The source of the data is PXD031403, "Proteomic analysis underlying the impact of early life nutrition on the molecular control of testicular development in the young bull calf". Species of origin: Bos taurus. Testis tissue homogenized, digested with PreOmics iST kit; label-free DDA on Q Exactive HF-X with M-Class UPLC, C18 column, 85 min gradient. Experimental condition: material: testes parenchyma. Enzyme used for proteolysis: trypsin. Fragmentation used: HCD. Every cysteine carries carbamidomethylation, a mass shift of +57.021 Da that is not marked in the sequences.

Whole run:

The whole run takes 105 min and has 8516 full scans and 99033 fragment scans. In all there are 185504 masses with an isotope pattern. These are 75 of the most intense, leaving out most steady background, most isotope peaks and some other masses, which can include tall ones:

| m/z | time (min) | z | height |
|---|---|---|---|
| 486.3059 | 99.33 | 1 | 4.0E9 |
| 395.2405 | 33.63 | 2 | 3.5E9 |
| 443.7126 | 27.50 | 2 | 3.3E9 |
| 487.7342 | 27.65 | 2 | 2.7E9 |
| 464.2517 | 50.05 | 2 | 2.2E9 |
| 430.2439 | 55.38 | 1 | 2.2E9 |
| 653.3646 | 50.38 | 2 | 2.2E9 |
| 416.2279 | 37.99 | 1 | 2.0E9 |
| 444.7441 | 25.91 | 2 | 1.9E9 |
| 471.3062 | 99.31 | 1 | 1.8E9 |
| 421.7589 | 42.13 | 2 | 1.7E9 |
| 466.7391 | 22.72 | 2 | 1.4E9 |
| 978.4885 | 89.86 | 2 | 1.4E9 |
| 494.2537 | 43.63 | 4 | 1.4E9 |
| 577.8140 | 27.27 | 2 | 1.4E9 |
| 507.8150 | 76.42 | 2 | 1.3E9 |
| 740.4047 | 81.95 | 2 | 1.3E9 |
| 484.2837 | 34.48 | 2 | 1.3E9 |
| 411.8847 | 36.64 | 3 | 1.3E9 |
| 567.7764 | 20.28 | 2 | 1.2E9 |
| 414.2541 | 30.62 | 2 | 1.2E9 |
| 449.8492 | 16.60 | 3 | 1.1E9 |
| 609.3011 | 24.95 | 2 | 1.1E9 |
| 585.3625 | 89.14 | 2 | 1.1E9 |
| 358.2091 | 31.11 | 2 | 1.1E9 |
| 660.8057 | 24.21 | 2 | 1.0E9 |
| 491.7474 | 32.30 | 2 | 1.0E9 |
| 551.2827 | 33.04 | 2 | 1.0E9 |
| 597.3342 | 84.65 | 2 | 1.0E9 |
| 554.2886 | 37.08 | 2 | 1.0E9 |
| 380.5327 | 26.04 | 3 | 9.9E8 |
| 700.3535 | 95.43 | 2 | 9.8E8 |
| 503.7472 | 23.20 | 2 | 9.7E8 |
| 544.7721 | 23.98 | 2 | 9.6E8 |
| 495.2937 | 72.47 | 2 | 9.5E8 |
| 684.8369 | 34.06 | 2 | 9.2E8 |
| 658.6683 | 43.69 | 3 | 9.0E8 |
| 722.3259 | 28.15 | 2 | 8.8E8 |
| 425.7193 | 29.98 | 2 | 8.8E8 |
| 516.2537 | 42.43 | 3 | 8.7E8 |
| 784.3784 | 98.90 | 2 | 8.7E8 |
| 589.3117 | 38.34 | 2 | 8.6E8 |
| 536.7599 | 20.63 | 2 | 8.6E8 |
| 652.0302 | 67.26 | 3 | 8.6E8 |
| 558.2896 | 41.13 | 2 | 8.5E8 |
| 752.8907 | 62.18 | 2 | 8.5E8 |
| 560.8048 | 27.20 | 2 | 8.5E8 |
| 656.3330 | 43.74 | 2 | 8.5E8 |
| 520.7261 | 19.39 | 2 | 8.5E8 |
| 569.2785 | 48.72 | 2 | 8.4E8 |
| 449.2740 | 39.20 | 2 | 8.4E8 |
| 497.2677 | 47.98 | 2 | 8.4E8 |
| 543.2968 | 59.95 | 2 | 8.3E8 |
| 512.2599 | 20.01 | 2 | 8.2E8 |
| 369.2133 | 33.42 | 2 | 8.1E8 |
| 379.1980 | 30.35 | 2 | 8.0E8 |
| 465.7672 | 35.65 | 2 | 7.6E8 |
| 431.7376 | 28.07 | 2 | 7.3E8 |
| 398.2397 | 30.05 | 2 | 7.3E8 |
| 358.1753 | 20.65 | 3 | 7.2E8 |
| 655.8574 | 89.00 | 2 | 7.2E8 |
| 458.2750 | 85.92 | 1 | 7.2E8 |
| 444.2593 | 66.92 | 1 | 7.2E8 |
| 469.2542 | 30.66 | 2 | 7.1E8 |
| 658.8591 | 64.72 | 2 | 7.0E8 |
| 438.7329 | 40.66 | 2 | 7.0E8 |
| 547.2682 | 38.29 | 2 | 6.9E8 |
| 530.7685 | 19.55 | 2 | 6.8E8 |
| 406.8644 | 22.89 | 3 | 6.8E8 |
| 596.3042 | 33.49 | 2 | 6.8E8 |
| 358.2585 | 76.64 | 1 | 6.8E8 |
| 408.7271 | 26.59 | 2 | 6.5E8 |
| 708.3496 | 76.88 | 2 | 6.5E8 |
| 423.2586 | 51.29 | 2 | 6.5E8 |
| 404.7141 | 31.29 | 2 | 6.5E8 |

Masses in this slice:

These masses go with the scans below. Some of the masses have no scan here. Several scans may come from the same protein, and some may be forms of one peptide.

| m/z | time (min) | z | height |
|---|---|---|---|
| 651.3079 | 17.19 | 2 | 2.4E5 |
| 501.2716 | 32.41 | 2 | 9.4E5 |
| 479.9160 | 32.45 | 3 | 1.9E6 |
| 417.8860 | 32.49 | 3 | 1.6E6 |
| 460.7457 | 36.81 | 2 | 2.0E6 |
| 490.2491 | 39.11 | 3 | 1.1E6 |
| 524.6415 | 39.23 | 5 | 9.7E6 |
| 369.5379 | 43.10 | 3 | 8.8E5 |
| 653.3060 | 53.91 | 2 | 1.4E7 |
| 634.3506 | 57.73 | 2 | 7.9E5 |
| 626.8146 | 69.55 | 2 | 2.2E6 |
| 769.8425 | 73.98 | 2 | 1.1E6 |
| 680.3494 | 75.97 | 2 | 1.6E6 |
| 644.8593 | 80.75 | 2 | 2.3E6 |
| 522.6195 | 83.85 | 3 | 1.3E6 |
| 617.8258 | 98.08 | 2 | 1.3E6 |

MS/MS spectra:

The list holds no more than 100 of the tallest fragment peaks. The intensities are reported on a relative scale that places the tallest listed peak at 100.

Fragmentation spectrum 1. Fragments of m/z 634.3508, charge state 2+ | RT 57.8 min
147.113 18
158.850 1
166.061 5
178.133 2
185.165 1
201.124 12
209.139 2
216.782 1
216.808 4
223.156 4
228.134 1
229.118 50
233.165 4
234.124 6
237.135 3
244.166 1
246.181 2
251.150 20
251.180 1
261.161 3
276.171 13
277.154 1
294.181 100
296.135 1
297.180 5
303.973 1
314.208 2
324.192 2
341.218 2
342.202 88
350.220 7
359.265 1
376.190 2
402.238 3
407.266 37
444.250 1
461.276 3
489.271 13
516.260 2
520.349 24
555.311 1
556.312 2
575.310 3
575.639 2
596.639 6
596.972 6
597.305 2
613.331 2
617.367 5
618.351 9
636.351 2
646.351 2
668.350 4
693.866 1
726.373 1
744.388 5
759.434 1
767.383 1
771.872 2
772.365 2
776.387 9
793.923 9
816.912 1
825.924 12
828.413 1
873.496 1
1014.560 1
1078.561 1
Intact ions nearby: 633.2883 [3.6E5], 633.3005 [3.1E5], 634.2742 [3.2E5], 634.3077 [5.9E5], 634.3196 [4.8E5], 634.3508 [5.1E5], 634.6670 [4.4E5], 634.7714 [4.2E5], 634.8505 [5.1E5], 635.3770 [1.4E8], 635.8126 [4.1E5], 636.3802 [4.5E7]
Ranking:
- ASHVEELELLK (50%)
Protein: Pericentrin (PCNT, E1BKZ0), if the peptide is right
Matched peaks: 147.113 y1; 296.135 b3; 555.311 y9^2; 873.496 y7

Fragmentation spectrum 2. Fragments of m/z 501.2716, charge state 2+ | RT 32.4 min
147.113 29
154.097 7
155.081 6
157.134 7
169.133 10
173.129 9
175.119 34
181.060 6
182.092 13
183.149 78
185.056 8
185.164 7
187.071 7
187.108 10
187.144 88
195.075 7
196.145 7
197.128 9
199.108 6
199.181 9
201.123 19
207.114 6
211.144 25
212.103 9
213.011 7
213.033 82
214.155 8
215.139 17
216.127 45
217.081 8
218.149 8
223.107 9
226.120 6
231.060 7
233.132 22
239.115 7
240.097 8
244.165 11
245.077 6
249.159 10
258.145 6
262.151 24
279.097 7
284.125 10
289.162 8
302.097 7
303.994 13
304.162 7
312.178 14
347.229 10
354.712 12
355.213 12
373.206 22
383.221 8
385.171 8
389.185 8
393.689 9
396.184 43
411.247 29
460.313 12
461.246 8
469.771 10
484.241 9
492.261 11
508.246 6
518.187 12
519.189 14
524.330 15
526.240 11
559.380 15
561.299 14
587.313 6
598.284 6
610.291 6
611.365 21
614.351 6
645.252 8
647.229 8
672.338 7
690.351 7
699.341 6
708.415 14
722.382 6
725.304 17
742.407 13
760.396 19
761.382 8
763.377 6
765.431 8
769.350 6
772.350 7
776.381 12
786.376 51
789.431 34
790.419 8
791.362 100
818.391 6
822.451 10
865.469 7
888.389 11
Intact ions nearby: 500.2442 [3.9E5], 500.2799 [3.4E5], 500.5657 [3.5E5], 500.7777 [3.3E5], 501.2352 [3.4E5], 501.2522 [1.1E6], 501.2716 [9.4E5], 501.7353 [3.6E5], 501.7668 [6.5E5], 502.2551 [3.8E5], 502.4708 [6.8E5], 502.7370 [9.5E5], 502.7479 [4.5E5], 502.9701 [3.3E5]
Ranking:
- QLAQALDSR (90%)
Protein: Pericentrin (PCNT, E1BKZ0)
Matched peaks: 175.119 y1; 214.155 a2; 262.151 y2; 492.261 precursor-18^2; 561.299 y5; 672.338 y6-17; 722.382 b7-18; 760.396 y7

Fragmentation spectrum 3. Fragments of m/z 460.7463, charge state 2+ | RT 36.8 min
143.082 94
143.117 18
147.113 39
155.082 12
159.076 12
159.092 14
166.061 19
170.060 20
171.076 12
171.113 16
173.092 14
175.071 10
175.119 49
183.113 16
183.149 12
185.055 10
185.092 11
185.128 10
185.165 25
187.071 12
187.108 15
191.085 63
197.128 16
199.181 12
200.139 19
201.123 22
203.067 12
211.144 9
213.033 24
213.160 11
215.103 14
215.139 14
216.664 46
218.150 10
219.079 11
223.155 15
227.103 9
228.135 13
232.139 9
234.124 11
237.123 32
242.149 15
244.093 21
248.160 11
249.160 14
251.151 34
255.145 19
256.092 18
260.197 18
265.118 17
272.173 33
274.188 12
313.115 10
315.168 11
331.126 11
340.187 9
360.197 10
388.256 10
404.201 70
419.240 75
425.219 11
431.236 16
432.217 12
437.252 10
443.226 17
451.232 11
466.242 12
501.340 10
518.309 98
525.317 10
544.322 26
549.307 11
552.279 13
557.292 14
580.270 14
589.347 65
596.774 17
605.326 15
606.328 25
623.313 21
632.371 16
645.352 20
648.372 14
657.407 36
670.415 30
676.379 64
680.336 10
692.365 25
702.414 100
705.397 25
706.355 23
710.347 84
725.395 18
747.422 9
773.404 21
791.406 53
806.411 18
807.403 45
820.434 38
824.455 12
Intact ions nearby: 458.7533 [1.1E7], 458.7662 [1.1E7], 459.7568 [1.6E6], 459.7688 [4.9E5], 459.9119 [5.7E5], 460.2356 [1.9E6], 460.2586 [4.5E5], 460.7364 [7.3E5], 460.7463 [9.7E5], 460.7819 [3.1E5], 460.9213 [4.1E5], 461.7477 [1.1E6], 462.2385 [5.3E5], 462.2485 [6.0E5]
Ranking:
- LPSADVYR (90%)
Matched peaks: 175.119 y1; 183.149 a2; 211.144 b2; 404.201 y7^2; 419.240 y3-18; 437.252 y3; 552.279 y4; 623.313 y5; 710.347 y6; 807.403 y7

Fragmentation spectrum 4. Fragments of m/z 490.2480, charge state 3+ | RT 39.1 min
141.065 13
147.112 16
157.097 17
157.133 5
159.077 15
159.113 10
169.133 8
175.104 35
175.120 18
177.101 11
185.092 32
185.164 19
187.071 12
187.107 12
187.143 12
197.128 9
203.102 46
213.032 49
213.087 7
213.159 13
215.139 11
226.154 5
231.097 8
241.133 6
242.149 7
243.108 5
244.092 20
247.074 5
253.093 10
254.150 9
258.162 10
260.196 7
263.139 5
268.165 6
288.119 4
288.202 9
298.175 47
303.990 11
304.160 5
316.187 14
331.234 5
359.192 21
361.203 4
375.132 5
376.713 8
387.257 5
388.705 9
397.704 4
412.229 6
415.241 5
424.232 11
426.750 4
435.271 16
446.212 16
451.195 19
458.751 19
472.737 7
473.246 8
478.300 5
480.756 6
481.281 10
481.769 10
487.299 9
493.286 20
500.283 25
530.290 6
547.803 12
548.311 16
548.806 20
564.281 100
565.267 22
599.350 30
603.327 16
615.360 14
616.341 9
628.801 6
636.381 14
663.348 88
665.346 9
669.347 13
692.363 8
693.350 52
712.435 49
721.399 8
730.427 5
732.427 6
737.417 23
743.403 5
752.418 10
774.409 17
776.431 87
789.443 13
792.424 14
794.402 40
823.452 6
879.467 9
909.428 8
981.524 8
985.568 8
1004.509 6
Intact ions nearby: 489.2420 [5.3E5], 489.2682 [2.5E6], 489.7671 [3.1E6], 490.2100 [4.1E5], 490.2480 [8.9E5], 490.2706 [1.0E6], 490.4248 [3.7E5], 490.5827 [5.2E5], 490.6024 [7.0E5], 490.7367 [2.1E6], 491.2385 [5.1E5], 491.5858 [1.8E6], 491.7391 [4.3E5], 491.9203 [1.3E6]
Ranking:
- MDQLSAAHQALQR (90%)
Protein: Nesprin-3 (SYNE3, A0AAA9SDZ4)
Matched peaks: 175.120 y1; 247.074 b2; 375.132 b3; 376.713 y6^2; 412.229 y7^2; 487.299 y4; 547.803 y10^2; 603.327 y11-17^2; 615.360 y5; 669.347 y12^2; 752.418 y6; 823.452 y7; 981.524 y9
Likely co-fragmented peptide: ADTEEFIR (2+), giving 187.071 b2; 288.119 b3; 288.202 y2; 435.271 y3; 794.402 y6; 909.428 y7

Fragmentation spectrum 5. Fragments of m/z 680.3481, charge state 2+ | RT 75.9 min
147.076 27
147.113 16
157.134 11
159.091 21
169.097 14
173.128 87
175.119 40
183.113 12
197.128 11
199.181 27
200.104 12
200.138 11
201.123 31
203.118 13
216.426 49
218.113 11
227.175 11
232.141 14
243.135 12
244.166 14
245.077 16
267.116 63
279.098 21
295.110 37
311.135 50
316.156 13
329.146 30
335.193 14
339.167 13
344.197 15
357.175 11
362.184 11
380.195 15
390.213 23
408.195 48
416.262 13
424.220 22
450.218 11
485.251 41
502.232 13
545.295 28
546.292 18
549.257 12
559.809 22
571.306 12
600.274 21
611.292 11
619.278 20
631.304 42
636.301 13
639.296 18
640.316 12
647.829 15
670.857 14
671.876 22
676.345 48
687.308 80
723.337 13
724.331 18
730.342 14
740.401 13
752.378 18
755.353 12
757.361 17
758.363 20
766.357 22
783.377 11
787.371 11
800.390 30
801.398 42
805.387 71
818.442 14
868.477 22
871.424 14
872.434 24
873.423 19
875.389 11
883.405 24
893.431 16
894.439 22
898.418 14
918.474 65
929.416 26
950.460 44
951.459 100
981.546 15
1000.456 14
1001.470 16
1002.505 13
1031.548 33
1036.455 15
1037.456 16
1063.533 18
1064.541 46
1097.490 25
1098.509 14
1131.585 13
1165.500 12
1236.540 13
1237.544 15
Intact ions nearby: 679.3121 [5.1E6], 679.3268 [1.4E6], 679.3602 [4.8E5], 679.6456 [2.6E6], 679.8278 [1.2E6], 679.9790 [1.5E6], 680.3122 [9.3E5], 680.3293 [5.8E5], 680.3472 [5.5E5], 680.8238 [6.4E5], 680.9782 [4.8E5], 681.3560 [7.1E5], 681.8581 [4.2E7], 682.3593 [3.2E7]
Ranking:
- EAQLLEMEALGR (99%)
Protein: Nesprin-3 (SYNE3, A0AAA9SDZ4)
Matched peaks: 175.119 y1; 232.141 y2; 311.135 b3-18; 329.146 b3; 416.262 y4; 424.220 b4-18; 571.306 y10-18^2; 676.345 y6; 787.371 y7-18; 805.387 y7; 918.474 y8; 1031.548 y9
Likely co-fragmented peptide: AFTHTAQYDEAISDYFR (3+), giving 485.251 y3; 600.274 y4; 687.308 y5; 757.361 b7; 800.390 y6

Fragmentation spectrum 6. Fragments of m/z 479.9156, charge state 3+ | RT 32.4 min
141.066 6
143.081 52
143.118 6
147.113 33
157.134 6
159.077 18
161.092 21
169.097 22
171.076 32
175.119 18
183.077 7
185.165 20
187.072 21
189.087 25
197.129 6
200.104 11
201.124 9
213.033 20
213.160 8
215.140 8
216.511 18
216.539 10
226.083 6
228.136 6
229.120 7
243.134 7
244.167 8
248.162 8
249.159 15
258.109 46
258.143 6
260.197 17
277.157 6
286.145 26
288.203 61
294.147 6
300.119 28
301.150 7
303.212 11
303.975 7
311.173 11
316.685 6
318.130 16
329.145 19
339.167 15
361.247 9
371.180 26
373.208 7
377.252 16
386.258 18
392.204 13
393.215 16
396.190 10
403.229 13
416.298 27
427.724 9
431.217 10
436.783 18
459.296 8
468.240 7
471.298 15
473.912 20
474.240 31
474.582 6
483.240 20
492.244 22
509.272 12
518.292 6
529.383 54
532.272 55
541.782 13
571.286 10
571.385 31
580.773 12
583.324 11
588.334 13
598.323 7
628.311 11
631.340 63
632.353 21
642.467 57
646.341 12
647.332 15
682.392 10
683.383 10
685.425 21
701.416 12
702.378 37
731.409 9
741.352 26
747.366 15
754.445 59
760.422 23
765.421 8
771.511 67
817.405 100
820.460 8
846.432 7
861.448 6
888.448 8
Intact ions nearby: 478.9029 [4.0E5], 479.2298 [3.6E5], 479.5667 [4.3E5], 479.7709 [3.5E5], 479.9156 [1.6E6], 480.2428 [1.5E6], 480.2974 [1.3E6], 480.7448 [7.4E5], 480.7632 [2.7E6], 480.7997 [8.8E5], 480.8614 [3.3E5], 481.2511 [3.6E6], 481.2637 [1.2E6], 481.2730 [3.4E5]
Ranking:
- QNLVEAHQEELK (90%)
Protein: Pericentrin (PCNT, E1BKZ0)
Matched peaks: 147.113 y1; 226.083 b2-17; 260.197 y2; 339.167 b3-17; 392.204 y6^2; 427.724 y7^2; 473.912 precursor-18^3; 474.240 precursor-17^3; 483.240 y8-18^2; 492.244 y8^2; 518.292 y4; 541.782 y9^2; 580.773 b10-18^2; 598.323 y10^2; 646.341 y5
Likely co-fragmented peptide: AADAVEDLR (2+), giving 143.081 b2; 175.119 y1; 258.109 b3; 288.203 y2; 329.145 b4; 403.229 y3; 532.272 y4; 631.340 y5; 702.378 y6; 817.405 y7; 888.448 y8

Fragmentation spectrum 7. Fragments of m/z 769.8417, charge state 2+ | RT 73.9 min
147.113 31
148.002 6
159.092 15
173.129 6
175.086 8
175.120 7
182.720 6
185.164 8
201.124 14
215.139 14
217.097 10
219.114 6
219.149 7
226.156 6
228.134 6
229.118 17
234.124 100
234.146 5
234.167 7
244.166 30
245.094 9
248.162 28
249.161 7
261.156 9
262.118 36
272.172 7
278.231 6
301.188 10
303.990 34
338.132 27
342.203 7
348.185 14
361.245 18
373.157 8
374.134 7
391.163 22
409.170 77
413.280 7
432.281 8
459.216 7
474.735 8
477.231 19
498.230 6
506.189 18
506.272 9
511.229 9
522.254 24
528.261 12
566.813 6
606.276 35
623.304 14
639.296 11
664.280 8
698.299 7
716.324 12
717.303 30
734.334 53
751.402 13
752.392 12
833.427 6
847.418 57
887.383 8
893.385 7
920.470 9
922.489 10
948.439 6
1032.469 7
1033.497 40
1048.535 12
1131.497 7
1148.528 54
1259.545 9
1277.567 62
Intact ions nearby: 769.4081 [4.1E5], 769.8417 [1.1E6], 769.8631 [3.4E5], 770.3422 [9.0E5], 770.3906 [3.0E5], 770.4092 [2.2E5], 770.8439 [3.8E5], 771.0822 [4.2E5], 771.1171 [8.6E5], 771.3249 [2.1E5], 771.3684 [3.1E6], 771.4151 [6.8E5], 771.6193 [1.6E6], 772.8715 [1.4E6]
Ranking:
- NFEDWLQEENSK (99%)
Protein: Nesprin-3 (SYNE3, A0AAA9SDZ4)
Matched peaks: 147.113 y1; 159.092 immonium W; 234.124 a2; 234.146 y2; 245.094 b2-17; 262.118 b2; 348.185 y3; 373.157 b3-18; 374.134 b3-17; 391.163 b3; 459.216 y4-18; 477.231 y4; 506.189 b4; 606.276 y5; 639.296 y10^2; 716.324 y6-18; 717.303 y6-17; 734.334 y6; 847.418 y7; 1033.497 y8; 1131.497 y9-17; 1148.528 y9; 1259.545 y10-18; 1277.567 y10

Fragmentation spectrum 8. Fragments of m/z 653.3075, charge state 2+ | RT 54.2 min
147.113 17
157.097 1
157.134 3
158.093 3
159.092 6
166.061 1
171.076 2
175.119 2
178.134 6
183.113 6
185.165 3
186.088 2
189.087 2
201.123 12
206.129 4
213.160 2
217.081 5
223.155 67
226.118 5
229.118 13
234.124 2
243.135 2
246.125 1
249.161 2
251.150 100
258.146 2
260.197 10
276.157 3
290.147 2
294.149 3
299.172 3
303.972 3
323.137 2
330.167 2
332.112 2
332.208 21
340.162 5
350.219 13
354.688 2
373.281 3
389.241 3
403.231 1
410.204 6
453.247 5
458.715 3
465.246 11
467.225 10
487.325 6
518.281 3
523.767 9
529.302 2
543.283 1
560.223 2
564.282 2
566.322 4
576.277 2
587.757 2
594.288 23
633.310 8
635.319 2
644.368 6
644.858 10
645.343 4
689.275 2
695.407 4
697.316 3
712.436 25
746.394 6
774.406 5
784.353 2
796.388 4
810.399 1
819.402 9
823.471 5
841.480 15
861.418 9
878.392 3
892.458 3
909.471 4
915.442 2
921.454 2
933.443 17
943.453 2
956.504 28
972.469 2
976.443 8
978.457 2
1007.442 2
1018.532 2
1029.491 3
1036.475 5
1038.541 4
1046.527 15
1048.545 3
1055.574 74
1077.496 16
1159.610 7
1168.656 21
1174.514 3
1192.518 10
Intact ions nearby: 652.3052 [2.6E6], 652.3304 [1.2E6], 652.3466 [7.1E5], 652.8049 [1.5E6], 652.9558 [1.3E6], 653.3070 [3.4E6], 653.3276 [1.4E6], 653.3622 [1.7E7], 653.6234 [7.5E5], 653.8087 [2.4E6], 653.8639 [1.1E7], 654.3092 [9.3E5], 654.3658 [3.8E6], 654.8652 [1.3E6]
Ranking:
- LDTDDLDEIEK (99%)
Protein: ATP-dependent RNA helicase DDX19A (DDX19A, Q3ZBV2)
Matched peaks: 147.113 y1; 201.123 a2; 229.118 b2; 258.146 y2-18; 276.157 y2; 330.167 b3; 389.241 y3; 518.281 y4; 560.223 b5; 587.757 y10-18^2; 633.310 y5; 746.394 y6; 861.418 y7; 976.443 y8; 1077.496 y9; 1174.514 y10-18; 1192.518 y10
Likely co-fragmented peptide: HLVDEPQNLIK (2+), giving 251.150 b2; 260.197 y2; 350.219 b3; 373.281 y3; 465.246 b4; 487.325 y4; 594.288 b5; 712.436 y6; 819.402 b7; 841.480 y7; 933.443 b8; 956.504 y8; 1046.527 b9; 1055.574 y9; 1159.610 b10; 1168.656 y10

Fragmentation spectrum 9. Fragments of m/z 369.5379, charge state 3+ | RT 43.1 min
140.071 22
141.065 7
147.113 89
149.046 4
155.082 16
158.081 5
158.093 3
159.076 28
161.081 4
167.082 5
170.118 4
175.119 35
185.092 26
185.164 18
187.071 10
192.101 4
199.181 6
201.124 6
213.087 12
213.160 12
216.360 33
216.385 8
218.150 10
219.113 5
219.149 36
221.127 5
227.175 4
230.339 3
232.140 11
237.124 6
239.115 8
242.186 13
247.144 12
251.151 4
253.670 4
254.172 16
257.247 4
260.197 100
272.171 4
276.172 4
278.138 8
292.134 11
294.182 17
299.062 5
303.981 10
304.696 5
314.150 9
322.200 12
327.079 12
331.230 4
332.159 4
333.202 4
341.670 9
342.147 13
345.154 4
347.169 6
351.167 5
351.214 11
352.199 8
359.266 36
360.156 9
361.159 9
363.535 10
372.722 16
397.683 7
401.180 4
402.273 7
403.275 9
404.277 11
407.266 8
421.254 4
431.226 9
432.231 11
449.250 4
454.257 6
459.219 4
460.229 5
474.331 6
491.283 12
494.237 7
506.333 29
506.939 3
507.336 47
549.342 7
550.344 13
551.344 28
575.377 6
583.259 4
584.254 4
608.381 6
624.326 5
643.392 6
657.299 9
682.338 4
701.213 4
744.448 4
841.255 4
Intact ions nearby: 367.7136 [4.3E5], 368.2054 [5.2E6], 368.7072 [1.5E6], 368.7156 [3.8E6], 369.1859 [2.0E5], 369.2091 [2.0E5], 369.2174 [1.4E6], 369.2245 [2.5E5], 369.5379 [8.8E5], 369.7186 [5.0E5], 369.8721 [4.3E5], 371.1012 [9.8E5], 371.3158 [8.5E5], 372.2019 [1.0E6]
Ranking:
- QAYTHVIFK (99%)
Protein: Endosome/lysosome-associated apoptosis and autophagy regulator family member 2 (ELAPOR2, A7E2Z9)
Matched peaks: 147.113 y1; 253.670 y4^2; 276.172 y2-18; 292.134 b5-18^2; 294.182 y2; 322.200 y5^2; 341.670 b6-18^2; 345.154 b3-18; 363.535 precursor-18^3; 372.722 y6^2; 407.266 y3; 454.257 y7^2; 506.333 y4; 583.259 b5-18; 643.392 y5; 682.338 b6-18; 744.448 y6

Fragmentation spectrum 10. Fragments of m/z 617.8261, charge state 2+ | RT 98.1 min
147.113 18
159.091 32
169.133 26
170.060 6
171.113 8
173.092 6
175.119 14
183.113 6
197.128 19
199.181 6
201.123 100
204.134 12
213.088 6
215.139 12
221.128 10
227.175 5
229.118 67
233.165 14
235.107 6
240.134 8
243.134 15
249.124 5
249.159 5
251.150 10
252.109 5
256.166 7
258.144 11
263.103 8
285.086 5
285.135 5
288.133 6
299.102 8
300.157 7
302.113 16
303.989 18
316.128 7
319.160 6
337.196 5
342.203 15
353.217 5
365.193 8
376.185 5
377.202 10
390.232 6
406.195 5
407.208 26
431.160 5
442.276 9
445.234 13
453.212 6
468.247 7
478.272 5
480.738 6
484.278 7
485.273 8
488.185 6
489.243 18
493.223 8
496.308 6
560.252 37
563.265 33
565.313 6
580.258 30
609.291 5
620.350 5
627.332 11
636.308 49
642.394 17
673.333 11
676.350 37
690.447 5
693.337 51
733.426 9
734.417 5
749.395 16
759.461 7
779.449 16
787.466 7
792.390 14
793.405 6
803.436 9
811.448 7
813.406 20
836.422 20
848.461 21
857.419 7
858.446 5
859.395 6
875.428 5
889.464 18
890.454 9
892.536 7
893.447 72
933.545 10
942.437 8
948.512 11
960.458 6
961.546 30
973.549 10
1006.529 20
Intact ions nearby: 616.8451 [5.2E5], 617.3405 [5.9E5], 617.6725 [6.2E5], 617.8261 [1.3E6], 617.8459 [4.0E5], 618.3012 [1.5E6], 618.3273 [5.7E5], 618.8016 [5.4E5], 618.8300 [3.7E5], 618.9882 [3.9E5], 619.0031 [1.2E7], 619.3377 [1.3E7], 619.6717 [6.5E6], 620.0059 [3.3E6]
Ranking:
- DLLGSIFGQER (99%)
Protein: Nesprin-3 (SYNE3, A0AAA9SDZ4)
Matched peaks: 175.119 y1; 201.123 a2; 229.118 b2; 240.134 LGS-18 internal; 258.144 LGS internal; 342.203 b3; 468.247 b5-18; 489.243 y4; 636.308 y5; 749.395 y6; 803.436 b8; 836.422 y7; 875.428 y8-18; 893.447 y8; 1006.529 y9

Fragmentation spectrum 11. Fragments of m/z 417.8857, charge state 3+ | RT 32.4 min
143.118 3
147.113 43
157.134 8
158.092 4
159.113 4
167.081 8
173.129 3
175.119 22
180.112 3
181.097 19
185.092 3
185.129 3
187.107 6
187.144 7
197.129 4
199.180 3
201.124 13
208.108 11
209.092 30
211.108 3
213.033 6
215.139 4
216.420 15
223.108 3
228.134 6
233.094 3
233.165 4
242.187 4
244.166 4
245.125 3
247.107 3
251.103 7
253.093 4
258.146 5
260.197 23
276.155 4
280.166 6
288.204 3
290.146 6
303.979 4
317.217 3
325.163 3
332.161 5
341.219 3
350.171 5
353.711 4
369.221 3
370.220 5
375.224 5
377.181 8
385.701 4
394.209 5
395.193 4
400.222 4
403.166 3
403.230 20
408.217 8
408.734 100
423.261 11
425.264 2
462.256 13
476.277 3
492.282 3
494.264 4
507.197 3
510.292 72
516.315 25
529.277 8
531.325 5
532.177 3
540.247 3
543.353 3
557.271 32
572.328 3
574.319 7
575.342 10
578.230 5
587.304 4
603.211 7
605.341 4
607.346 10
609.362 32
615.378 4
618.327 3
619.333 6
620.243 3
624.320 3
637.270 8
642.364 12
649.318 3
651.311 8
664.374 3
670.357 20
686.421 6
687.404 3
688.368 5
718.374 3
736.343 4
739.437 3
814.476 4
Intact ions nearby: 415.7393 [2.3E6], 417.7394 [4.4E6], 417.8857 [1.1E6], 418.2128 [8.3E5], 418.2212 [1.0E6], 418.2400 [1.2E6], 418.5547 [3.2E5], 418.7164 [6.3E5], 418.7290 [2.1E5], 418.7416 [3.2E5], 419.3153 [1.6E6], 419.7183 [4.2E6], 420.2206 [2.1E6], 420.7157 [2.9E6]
Ranking:
- NADHQAVLLDR (90%)
Protein: Nesprin-3 (SYNE3, A0AAA9SDZ4)
Matched peaks: 158.092 a2; 175.119 y1; 290.146 y2; 403.230 y3; 476.277 y8^2; 516.315 y4; 615.378 y5; 620.243 b6-17; 637.270 b6; 686.421 y6; 736.343 b7; 814.476 y7
Likely co-fragmented peptide: VQISM[+15.9949]IK (2+), giving 147.113 y1; 228.134 b2; 260.197 y2; 341.219 b3; 494.264 y4; 607.346 y5; 688.368 b6

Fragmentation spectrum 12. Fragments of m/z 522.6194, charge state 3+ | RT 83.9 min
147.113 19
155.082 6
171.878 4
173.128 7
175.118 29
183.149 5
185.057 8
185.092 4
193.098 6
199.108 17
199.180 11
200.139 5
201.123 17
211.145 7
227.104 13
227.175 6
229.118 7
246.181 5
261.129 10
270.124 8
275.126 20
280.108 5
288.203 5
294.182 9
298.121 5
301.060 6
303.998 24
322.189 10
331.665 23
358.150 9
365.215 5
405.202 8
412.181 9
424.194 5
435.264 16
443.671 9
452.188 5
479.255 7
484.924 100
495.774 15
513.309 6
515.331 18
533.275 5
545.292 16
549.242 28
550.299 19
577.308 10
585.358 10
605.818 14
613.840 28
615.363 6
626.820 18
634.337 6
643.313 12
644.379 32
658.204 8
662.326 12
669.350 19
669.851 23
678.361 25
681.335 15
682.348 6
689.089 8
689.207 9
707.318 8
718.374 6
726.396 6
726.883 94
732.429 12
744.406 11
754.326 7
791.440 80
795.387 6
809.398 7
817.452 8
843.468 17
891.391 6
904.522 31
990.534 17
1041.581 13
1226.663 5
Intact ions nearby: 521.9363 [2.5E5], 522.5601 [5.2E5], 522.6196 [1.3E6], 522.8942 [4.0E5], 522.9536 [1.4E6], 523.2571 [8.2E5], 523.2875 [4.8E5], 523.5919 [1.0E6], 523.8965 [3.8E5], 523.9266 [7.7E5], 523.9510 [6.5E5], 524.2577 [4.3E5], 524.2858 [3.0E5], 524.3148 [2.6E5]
Ranking:
- IPEGQHLFENLLR (99%)
Protein: Nesprin-3 (SYNE3, A0AAA9SDZ4)
Matched peaks: 175.118 y1; 183.149 a2; 211.145 b2; 288.203 y2; 331.665 b6^2; 412.181 PEGQ internal; 452.188 EGQH internal; 484.924 y12^3; 515.331 y4; 549.242 PEGQH internal; 613.840 y10^2; 644.379 y5; 662.326 b6; 669.350 y11-18^2; 669.851 y11-17^2; 678.361 y11^2; 718.374 y12-17^2; 726.883 y12^2; 791.440 y6; 904.522 y7; 1041.581 y8; 1226.663 y10

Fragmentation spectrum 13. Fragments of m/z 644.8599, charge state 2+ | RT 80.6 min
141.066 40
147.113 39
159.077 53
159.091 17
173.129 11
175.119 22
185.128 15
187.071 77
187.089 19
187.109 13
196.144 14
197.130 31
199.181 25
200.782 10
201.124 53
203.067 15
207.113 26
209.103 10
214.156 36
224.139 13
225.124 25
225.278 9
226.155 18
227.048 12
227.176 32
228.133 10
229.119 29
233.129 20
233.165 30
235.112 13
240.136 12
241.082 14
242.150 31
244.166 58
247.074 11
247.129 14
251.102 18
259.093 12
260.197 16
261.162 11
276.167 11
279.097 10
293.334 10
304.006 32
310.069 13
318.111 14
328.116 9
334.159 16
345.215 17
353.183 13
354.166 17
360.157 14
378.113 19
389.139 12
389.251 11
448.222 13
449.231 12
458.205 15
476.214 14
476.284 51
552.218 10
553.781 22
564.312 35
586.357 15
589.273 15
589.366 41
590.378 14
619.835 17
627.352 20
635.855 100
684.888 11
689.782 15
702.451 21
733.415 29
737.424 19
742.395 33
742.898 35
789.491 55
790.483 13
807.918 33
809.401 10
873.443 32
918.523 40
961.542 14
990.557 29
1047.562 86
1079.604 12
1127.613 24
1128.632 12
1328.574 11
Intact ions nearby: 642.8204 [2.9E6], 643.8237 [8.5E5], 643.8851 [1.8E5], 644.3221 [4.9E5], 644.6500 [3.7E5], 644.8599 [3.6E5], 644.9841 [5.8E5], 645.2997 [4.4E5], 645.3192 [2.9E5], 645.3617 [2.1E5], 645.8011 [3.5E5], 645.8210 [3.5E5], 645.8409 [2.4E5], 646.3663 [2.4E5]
Ranking:
- QLEESLLSLTR (99%)
Protein: Nesprin-3 (SYNE3, A0AAA9SDZ4)
Matched peaks: 175.119 y1; 214.156 a2; 224.139 b2-18; 225.124 b2-17; 242.150 b2; 276.167 y2; 353.183 b3-18; 354.166 b3-17; 389.251 y3; 476.284 y4; 589.366 y5; 635.855 precursor-18^2; 702.451 y6; 789.491 y7; 918.523 y8; 1047.562 y9

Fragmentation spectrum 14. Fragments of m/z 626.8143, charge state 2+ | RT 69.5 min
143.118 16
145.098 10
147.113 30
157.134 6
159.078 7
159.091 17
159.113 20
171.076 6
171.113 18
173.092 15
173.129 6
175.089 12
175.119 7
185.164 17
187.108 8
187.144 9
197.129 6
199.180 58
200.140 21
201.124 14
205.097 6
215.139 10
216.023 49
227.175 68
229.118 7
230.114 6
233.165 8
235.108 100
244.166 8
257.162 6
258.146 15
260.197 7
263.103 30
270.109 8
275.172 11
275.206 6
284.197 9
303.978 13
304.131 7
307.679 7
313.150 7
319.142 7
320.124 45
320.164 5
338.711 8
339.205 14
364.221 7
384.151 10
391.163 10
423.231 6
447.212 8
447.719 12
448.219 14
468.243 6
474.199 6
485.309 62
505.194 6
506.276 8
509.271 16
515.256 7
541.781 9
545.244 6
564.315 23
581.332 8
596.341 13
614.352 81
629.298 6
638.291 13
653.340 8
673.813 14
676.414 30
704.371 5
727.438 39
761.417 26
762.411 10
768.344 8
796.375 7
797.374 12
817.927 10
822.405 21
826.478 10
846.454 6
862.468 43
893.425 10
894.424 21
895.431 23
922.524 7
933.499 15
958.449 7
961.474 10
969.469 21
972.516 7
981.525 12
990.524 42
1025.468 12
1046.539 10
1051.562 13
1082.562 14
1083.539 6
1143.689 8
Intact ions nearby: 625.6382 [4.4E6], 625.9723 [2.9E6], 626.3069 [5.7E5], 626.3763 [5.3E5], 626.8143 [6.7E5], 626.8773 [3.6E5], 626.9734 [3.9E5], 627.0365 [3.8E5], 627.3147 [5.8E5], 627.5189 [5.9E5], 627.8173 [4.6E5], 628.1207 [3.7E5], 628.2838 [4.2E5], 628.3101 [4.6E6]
Ranking:
- DFGATFEPLQK (99%)
Protein: Nesprin-3 (SYNE3, A0AAA9SDZ4)
Matched peaks: 147.113 y1; 230.114 GAT internal; 235.108 a2; 257.162 y2-18; 258.146 y2-17; 263.103 b2; 275.172 y2; 307.679 y5^2; 320.124 b3; 339.205 PLQ internal; 391.163 b4; 468.243 EPLQ internal; 474.199 b5-18; 485.309 y4; 596.341 y5-18; 614.352 y5; 761.417 y6; 862.468 y7; 933.499 y8; 972.516 y9-18; 990.524 y9

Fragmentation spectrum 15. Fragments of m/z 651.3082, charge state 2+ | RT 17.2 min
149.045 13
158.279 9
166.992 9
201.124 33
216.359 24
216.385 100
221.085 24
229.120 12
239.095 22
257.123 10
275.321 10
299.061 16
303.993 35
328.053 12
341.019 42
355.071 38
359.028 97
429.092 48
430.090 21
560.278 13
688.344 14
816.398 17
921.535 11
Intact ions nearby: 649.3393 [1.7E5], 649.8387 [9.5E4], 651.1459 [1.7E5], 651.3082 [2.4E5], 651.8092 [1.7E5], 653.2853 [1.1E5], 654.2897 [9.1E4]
Ranking:
- DLEQQQQQER (90%)
Protein: Pericentrin (PCNT, E1BKZ0)
Matched peaks: 201.124 a2; 229.120 b2; 560.278 y4; 688.344 y5; 816.398 y6

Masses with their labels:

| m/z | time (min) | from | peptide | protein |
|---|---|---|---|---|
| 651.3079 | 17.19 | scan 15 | DLEQQQQQER | PCNT |
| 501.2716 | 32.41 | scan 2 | QLAQALDSR | PCNT |
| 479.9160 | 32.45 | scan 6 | QNLVEAHQEELK | PCNT |
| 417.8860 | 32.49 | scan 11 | NADHQAVLLDR | SYNE3 |
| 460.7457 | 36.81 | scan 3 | LPSADVYR | - |
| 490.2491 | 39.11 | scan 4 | MDQLSAAHQALQR | SYNE3 |
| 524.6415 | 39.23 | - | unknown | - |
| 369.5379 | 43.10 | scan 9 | QAYTHVIFK | ELAPOR2 |
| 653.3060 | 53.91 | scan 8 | LDTDDLDEIEK | DDX19A |
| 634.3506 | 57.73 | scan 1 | ASHVEELELLK (only a guess) | PCNT, if the peptide is right |
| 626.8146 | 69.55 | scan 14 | DFGATFEPLQK | SYNE3 |
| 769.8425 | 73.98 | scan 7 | NFEDWLQEENSK | SYNE3 |
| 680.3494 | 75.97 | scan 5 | EAQLLEMEALGR | SYNE3 |
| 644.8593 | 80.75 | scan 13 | QLEESLLSLTR | SYNE3 |
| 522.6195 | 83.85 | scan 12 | IPEGQHLFENLLR | SYNE3 |
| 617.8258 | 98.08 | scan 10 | DLLGSIFGQER | SYNE3 |

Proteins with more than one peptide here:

- Scans 2, 6 and 15: 3 peptides of Pericentrin (PCNT, E1BKZ0). These scans cover residues 363-372, 569-580 and 1867-1875 of its 3175 residues. Scan 1 may belong here too.
- Scans 4, 5, 7, 10, 11, 12, 13 and 14: 8 peptides of Nesprin-3 (SYNE3, A0AAA9SDZ4). These scans cover residues 272-282, 614-624, 662-672, 732-744, 811-822, 852-862, 923-934 and 963-975 of its 1086 residues.